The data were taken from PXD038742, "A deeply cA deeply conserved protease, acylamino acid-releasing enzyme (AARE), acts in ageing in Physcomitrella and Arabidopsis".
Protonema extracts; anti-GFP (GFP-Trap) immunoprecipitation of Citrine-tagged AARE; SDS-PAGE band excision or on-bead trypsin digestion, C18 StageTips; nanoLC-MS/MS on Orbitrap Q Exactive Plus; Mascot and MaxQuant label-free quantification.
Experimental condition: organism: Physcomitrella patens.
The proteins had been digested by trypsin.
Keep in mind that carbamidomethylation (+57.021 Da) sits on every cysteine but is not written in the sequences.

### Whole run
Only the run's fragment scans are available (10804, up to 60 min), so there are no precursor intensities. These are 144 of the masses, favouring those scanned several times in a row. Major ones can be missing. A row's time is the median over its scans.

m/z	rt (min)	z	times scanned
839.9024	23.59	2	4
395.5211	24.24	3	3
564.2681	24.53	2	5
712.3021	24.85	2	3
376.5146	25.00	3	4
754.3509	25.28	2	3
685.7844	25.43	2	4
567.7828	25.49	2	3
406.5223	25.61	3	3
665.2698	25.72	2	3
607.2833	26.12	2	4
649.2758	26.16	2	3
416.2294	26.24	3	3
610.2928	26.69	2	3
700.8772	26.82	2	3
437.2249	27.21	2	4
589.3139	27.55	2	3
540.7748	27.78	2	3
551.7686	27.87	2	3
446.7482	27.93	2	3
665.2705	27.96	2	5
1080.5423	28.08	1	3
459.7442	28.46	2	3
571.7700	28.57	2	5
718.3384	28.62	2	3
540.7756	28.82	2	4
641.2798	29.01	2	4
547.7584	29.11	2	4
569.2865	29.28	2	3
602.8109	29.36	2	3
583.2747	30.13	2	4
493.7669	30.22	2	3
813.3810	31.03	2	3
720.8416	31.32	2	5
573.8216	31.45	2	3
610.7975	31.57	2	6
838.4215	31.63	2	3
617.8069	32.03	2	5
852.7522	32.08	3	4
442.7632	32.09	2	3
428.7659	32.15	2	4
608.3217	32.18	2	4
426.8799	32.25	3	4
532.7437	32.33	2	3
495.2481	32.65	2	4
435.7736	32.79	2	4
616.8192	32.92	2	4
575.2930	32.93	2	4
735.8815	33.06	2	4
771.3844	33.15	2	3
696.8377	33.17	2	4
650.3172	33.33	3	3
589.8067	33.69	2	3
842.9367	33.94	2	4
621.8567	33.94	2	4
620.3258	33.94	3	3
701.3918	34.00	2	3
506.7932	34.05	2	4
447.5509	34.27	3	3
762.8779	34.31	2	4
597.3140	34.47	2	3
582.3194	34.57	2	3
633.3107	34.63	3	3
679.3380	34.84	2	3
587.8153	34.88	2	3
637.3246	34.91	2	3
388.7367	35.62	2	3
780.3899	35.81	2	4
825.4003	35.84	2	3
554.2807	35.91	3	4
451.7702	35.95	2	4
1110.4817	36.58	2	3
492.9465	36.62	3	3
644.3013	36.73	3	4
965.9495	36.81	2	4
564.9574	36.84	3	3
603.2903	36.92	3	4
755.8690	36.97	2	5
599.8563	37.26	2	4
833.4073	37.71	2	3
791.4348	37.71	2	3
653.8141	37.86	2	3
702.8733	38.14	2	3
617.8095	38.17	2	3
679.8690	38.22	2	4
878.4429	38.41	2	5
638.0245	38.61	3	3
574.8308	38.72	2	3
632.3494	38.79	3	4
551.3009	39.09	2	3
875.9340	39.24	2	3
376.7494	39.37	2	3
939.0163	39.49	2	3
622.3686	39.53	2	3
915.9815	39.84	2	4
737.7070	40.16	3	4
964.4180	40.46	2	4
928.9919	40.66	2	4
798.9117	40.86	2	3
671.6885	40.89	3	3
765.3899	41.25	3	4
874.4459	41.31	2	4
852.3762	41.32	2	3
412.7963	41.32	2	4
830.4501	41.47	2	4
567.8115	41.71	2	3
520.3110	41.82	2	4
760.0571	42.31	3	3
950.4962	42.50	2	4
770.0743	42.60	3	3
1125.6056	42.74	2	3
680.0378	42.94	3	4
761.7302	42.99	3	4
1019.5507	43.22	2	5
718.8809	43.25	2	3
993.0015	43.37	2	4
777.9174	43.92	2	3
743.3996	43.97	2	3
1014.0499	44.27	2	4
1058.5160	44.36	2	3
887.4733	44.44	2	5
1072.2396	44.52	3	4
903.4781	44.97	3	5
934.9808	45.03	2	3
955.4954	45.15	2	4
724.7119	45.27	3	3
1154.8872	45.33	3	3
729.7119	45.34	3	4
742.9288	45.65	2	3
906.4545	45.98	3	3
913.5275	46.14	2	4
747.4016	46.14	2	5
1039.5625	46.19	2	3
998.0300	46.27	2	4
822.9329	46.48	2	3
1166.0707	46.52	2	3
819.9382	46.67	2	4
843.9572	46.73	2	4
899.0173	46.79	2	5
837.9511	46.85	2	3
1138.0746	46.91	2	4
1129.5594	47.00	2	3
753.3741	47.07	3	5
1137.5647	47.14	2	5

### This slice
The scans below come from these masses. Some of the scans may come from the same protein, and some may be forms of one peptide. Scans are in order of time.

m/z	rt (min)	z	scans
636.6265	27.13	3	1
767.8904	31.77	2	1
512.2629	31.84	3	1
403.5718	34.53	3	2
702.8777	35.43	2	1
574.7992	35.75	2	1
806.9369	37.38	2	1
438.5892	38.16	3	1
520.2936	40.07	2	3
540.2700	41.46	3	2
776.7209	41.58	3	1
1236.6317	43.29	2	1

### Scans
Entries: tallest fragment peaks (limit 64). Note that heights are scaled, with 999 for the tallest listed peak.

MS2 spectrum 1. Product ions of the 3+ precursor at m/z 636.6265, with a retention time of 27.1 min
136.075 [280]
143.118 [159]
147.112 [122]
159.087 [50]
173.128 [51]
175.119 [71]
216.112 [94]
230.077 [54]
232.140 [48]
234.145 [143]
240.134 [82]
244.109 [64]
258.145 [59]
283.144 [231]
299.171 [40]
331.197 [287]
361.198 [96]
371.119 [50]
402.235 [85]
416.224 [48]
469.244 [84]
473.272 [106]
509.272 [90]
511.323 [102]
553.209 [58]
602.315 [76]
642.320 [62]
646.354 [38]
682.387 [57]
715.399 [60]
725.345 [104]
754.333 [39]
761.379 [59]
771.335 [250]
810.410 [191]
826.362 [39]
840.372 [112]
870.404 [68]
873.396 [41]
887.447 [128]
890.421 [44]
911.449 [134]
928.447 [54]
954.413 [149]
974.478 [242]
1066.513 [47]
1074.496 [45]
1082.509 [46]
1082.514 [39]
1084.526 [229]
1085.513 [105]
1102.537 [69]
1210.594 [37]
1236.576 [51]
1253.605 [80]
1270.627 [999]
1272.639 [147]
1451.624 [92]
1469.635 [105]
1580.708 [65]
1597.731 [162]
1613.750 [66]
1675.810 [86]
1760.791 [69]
Best candidate: FYKEEEKNDSEFSQK
Conf.: 99%
Ion assignments:
147.11	y1
509.27	y4
725.35	y6
840.37	y7
954.41	y8
1082.51	y9
1469.64	y12
1597.73	y13
1760.79	y14
826.36	b6
258.15	y2-NH3
1451.62	y12-H2O
1580.71	y13-NH3
283.14	a2
136.08	imm(Y)

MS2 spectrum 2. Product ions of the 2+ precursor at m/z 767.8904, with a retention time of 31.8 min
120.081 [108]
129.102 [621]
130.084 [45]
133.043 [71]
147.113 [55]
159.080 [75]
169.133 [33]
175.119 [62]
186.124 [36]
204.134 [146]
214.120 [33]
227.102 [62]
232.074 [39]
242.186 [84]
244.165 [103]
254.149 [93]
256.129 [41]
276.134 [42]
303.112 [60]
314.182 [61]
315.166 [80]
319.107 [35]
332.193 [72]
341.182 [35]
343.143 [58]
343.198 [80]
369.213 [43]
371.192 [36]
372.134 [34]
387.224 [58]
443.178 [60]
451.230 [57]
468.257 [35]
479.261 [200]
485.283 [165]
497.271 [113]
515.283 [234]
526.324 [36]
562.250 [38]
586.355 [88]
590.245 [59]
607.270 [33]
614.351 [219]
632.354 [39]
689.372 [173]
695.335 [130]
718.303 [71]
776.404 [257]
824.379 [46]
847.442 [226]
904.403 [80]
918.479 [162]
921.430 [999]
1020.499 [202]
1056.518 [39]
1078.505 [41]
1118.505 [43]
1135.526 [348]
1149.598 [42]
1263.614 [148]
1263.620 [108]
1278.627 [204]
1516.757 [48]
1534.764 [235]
Best candidate: ASIKDVPESEFQGK
Conf.: 99%
Ion assignments:
147.11	y1
204.13	y2
332.19	y3
479.26	y4
695.34	y6
824.38	y7
921.43	y8
1020.50	y9
1135.53	y10
1263.62	y11
515.28	b5
614.35	b6
1056.52	b10
129.10	y1-H2O
130.08	y1-NH3
186.12	y2-H2O
314.18	y3-H2O
315.17	y3-NH3
904.40	y8-NH3
1118.51	y10-NH3
254.15	b3-H2O
497.27	b5-H2O
244.17	a3
586.36	a6
1534.76	parent
227.10	PE internal
242.19	IK internal
276.13	FQ internal
343.20	KDV internal
443.18	PESE internal
590.25	PESEF internal
718.30	PESEFQ internal
120.08	imm(F)

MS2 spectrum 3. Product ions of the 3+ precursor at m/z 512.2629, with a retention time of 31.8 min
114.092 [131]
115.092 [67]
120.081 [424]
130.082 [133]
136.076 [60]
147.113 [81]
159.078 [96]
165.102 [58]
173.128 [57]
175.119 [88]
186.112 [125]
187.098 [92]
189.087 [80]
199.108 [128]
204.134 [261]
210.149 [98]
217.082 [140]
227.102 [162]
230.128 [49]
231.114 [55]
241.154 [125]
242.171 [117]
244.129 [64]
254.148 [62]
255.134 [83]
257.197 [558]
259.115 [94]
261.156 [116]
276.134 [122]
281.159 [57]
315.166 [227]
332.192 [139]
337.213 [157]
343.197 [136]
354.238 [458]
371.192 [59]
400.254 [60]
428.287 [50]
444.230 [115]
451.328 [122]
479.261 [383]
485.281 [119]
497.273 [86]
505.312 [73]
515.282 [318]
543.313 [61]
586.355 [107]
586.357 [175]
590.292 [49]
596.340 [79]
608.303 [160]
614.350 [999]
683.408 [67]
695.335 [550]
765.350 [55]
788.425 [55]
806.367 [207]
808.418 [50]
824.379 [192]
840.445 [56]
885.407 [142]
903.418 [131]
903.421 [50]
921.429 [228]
Same neutral mass as scan 2, in a different charge state and at about the same time. Shared peaks include scan 2's b6, y1, y2, y3, y4, y6, y7 and y8.
Best candidate: ASIKDVPESEFQGK
Conf.: 99%
Ion assignments:
147.11	y1
204.13	y2
332.19	y3
479.26	y4
608.30	y5
695.34	y6
824.38	y7
921.43	y8
159.08	b2
400.25	b4
515.28	b5
614.35	b6
840.45	b8
315.17	y3-NH3
590.29	y5-H2O
806.37	y7-H2O
903.42	y8-H2O
254.15	b3-H2O
497.27	b5-H2O
596.34	b6-H2O
586.36	a6
189.09	ES-CO internal
199.11	PE-CO internal
217.08	ES internal
227.10	PE internal
244.13	KD internal
276.13	FQ internal
343.20	KDV internal
120.08	imm(F)

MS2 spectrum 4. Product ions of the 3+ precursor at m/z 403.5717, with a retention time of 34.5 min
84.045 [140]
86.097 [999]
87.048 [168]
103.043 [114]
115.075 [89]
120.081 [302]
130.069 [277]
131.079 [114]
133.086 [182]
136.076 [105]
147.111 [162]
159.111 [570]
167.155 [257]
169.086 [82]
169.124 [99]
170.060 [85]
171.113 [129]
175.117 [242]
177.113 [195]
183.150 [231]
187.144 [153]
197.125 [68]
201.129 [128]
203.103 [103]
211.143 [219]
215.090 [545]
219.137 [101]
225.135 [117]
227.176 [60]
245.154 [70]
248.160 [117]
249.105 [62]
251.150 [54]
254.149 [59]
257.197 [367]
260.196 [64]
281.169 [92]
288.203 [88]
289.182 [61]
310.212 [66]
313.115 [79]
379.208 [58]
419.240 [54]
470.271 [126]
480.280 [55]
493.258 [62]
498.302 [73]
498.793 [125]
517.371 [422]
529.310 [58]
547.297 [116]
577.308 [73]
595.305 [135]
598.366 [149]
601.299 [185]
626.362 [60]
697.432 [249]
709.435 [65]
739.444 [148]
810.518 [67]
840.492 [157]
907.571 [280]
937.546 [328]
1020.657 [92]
Best candidate: ASLPTIQHLTK
Conf.: 99%
Ion assignments:
147.11	y1
248.16	y2
498.30	y4
626.36	y5
739.44	y6
840.49	y7
937.55	y8
254.15	b3-H2O
131.08	a2
379.21	IQH internal
577.31	PTIQH internal
84.05	imm(Q-NH3)
86.10	imm(L/I)

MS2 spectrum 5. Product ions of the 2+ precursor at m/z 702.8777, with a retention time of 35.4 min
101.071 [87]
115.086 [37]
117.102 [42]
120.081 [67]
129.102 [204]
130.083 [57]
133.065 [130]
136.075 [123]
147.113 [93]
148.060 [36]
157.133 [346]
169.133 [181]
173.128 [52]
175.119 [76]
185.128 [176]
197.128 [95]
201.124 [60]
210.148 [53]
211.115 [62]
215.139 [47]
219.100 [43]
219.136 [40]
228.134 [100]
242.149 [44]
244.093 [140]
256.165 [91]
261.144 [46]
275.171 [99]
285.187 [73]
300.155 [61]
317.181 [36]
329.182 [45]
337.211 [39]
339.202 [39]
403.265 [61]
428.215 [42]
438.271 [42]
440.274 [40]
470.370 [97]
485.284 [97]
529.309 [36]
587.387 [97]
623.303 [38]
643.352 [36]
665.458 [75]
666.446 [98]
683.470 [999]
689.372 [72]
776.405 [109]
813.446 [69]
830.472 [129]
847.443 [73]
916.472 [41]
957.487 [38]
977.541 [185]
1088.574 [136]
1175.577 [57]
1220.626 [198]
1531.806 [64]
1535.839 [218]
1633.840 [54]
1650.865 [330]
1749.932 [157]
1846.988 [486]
Best candidate: AIDQFQDALKGAK
Conf.: 99%
Ion assignments:
147.11	y1
275.17	y3
403.27	y4
587.39	y6
830.47	y8
977.54	y9
1220.63	y11
185.13	b2
300.16	b3
428.22	b4
129.10	y1-H2O
201.12	y2-NH3
813.45	y8-NH3
1088.57	y10-NH3
157.13	a2
101.07	imm(Q)
120.08	imm(F)

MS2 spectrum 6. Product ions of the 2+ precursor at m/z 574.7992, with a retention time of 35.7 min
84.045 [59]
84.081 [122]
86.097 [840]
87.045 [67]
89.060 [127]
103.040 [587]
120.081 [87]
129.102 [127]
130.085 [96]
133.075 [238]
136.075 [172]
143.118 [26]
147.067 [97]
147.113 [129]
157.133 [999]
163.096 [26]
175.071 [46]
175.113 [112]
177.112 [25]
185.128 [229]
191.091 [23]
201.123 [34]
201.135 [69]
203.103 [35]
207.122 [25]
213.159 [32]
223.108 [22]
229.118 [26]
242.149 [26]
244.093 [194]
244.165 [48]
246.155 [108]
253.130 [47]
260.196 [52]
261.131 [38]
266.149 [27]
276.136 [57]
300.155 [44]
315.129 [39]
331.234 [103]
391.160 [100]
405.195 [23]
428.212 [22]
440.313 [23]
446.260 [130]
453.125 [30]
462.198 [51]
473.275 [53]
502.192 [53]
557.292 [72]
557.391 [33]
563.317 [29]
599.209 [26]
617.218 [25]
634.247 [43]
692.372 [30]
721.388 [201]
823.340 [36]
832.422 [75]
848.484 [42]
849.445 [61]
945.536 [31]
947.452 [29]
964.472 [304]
Compared with scan 5, this peptide measures about 256.16 Da lighter. Recurring here: scan 5's b2, b3, b4 and y1. Moved by the same mass: that scan's y6 to 331.23 (y3 here), y9 to 721.39 (y6 here), y11 to 964.47 (y8 here).
Best candidate: AIDQFQDALK
Conf.: 99%
Ion assignments:
147.11	y1
260.20	y2
331.23	y3
446.26	y4
721.39	y6
849.45	y7
964.47	y8
185.13	b2
300.16	b3
428.21	b4
129.10	y1-H2O
130.09	y1-NH3
557.29	y5-NH3
832.42	y7-NH3
947.45	y8-NH3
157.13	a2
201.12	ID-CO internal
229.12	ID internal
244.09	DQ internal
276.14	QF internal
315.13	QDA internal
391.16	DQF internal
462.20	FQDA internal
84.05	imm(Q-NH3)
84.08	imm(K-NH3)
86.10	imm(L/I)
120.08	imm(F)

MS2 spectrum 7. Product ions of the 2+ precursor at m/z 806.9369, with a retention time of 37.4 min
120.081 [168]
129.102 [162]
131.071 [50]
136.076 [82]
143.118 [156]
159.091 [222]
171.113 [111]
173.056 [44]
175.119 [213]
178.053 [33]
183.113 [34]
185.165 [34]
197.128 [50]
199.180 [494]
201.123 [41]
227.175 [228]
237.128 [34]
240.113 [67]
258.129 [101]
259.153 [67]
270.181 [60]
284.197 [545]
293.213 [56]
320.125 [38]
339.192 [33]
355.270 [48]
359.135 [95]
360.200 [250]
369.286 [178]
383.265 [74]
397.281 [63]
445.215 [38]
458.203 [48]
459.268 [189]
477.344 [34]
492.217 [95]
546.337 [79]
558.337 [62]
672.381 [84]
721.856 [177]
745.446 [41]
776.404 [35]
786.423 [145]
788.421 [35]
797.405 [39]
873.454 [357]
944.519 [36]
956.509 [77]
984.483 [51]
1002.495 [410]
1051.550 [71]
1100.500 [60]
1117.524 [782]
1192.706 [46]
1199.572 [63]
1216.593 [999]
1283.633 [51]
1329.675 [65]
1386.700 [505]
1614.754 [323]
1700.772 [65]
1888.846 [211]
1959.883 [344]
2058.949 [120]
Best candidate: LIGIVDESNNVVGQR
Conf.: 99%
Ion assignments:
175.12	y1
360.20	y3
459.27	y4
558.34	y5
672.38	y6
786.42	y7
873.45	y8
1002.50	y9
1117.52	y10
1216.59	y11
1329.68	y12
1386.70	y13
227.18	b2
284.20	b3
397.28	b4
984.48	y9-H2O
1100.50	y10-NH3
1199.57	y11-NH3
199.18	a2
369.29	a4
143.12	IG-CO internal
171.11	IG internal
270.18	GIV internal
383.27	IGIV internal

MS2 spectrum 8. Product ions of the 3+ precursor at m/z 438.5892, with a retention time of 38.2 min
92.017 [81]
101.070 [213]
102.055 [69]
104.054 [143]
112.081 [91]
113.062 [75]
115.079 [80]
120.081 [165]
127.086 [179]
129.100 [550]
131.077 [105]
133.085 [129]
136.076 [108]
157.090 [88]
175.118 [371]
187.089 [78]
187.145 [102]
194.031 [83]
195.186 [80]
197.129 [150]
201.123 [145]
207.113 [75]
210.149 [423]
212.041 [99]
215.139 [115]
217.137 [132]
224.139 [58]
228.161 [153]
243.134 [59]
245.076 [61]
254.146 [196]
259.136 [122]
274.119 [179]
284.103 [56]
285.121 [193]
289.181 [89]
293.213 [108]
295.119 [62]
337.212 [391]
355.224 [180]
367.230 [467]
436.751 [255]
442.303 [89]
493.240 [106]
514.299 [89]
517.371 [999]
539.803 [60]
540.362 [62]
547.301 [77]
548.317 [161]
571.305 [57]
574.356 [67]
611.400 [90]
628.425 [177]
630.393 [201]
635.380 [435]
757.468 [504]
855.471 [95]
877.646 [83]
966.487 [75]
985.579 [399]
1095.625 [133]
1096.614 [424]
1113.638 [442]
Best candidate: SLQLDEALIRR
Conf.: 99%
Ion assignments:
175.12	y1
628.43	y5
757.47	y6
436.75	y7 2+
985.58	y8
1113.64	y9
201.12	b2
540.36	y4-NH3
611.40	y5-NH3
855.47	y7-NH3
1095.63	y9-H2O
1096.61	y9-NH3
548.32	y9-H2O 2+
101.07	imm(Q)
102.06	imm(E)

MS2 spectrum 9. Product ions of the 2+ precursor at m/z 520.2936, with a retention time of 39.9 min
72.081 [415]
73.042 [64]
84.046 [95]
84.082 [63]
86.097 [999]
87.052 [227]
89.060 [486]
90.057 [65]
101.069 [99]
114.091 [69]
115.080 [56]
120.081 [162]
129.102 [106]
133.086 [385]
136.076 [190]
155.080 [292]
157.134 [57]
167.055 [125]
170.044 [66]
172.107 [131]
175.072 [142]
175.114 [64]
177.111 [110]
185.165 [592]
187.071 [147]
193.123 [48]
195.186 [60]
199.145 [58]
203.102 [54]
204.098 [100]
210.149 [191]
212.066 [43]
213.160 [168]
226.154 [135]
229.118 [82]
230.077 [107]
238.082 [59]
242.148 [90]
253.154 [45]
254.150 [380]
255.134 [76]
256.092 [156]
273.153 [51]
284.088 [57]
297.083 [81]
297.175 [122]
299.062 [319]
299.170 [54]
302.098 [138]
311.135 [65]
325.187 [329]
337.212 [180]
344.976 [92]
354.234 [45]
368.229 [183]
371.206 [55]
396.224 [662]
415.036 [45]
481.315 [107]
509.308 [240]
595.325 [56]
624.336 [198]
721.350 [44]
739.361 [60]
Best candidate: VLPGVAALDNA
Conf.: 90%
Ion assignments:
90.06	y1
204.10	y2
213.16	b2
187.07	y2-NH3
302.10	y3-NH3
185.17	a2
242.15	VAA internal
254.15	PGV internal
299.17	GVAA internal
325.19	PGVA internal
396.22	PGVAA internal
509.31	PGVAAL internal
72.08	imm(V)
86.10	imm(L/I)

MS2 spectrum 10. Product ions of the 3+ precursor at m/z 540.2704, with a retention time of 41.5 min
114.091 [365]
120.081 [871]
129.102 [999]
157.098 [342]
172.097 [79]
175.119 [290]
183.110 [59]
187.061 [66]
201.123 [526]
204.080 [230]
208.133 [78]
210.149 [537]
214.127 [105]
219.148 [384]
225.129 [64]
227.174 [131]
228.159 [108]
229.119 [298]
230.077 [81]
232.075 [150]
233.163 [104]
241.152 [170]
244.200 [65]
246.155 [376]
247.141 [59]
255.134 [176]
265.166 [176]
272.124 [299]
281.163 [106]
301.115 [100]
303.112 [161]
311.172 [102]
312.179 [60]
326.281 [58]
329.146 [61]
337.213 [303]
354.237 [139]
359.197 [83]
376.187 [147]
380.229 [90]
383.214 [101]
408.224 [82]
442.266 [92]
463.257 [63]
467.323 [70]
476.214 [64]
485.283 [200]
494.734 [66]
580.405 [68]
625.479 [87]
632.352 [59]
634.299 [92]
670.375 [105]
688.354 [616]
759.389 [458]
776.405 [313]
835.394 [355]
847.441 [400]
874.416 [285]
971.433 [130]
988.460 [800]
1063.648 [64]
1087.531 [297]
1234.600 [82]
Best candidate: GVDIFVNDAFGTAHR
Conf.: 99%
Ion assignments:
175.12	y1
312.18	y2
383.21	y3
688.35	y6
759.39	y7
874.42	y8
988.46	y9
494.73	y9 2+
1087.53	y10
1234.60	y11
157.10	b2
272.12	b3
971.43	y9-NH3
129.10	a2
201.12	DI-CO internal
229.12	DI internal
230.08	ND internal
301.12	NDA internal
329.15	VND internal
376.19	DIF internal
476.21	FVND internal
120.08	imm(F)

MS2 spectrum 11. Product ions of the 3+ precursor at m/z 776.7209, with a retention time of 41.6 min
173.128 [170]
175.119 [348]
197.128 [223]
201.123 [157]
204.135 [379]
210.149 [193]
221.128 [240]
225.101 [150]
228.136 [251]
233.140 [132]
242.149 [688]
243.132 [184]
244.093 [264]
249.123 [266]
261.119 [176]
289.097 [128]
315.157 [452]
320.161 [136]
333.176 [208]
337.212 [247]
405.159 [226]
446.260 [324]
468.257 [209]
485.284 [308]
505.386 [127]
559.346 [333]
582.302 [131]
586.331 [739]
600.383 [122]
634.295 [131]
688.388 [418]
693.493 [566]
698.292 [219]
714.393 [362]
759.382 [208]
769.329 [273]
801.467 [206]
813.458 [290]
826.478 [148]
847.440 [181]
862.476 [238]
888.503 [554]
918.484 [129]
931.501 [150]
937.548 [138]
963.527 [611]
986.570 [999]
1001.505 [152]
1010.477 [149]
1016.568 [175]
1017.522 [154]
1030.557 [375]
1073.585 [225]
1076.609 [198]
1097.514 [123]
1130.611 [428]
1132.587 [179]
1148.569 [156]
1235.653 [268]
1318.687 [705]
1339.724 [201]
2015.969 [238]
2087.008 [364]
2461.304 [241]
Best candidate: AGLADQMSHVSTGGGASLELLEGK
Conf.: 99%
Ion assignments:
204.14	y2
333.18	y3
446.26	y4
559.35	y5
688.39	y6
801.47	y7
888.50	y8
1016.57	y10
1073.59	y11
1130.61	y12
1318.69	y14
2015.97	y20
2087.01	y21
242.15	b3
1010.48	b10
1097.51	b11
Likely also present: AGGECLTFDQLALR (2+, m/z 775.89): y1 175.12, y5 600.38, y7 862.48, y8 963.53, y9 1076.61

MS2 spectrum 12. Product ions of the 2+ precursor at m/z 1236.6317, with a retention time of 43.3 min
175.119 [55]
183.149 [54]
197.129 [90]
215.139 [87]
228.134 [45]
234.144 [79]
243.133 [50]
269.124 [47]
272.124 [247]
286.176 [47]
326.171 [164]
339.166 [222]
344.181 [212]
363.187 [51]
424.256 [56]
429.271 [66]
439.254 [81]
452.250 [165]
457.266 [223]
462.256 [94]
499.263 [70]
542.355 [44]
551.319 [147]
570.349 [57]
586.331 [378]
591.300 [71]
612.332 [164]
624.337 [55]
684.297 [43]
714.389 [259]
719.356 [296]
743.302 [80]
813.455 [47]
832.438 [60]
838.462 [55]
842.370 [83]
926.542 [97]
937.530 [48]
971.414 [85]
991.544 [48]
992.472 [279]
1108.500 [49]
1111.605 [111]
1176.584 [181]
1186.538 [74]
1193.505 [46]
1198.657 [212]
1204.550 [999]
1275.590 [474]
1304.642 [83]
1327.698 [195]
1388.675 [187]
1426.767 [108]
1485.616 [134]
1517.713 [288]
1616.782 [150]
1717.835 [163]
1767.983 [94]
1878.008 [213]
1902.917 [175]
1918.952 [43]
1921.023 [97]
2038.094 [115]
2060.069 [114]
Best candidate: LTELLGQTVELAPDCIGAEVESK
Conf.: 99%
Ion assignments:
234.14	y2
363.19	y3
462.26	y4
591.30	y5
719.36	y7
832.44	y8
992.47	y9
1204.55	y11
1275.59	y12
1388.68	y13
1517.71	y14
1616.78	y15
1717.84	y16
1902.92	y18
215.14	b2
344.18	b3
457.27	b4
570.35	b5
1186.54	y11-H2O
197.13	b2-H2O
326.17	b3-H2O
439.25	b4-H2O
838.46	b8-H2O
937.53	b9-H2O
429.27	a4
542.36	a5
243.13	EL internal

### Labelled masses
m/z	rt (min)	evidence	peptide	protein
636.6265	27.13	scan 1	FYKEEEKNDSEFSQK	Phosphoglycerate kinase (A9TC11)
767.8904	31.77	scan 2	ASIKDVPESEFQGK	Phosphoglycerate kinase (A9TC11)
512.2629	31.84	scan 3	ASIKDVPESEFQGK	Phosphoglycerate kinase (A9TC11)
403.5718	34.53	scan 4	ASLPTIQHLTK	Phosphoglycerate kinase (A9TC11)
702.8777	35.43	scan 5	AIDQFQDALKGAK	Phosphoglycerate kinase (A9TC11)
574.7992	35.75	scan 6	AIDQFQDALK	Phosphoglycerate kinase (A9TC11)
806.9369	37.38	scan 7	LIGIVDESNNVVGQR	SART-1 family protein (A0A7I4AXD4)
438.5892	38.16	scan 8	SLQLDEALIRR	SART-1 family protein (A0A7I4AXD4)
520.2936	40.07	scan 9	VLPGVAALDNA	Phosphoglycerate kinase (A9TC11)
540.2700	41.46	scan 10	GVDIFVNDAFGTAHR	Phosphoglycerate kinase (A9TC11)
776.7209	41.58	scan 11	AGLADQMSHVSTGGGASLELLEGK	Phosphoglycerate kinase (A9TC11)
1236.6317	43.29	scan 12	LTELLGQTVELAPDCIGAEVESK	Phosphoglycerate kinase (A9TC11)

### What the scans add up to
- Scans 1, 2, 3, 4, 5, 6, 9, 10, 11 and 12: 9 peptides of Phosphoglycerate kinase (LOC112281452, A9TC11, Physcomitrium patens). These scans cover residues 78-91, 117-127, 158-180, 197-211, 215-229, 378-390 and 441-475 of its 475 residues.
- Scans 7 and 8: 2 peptides of SART-1 family protein (LOC112292381, A0A7I4AXD4, Physcomitrium patens). These scans cover residues 819-829 and 929-943 of its 1100 residues.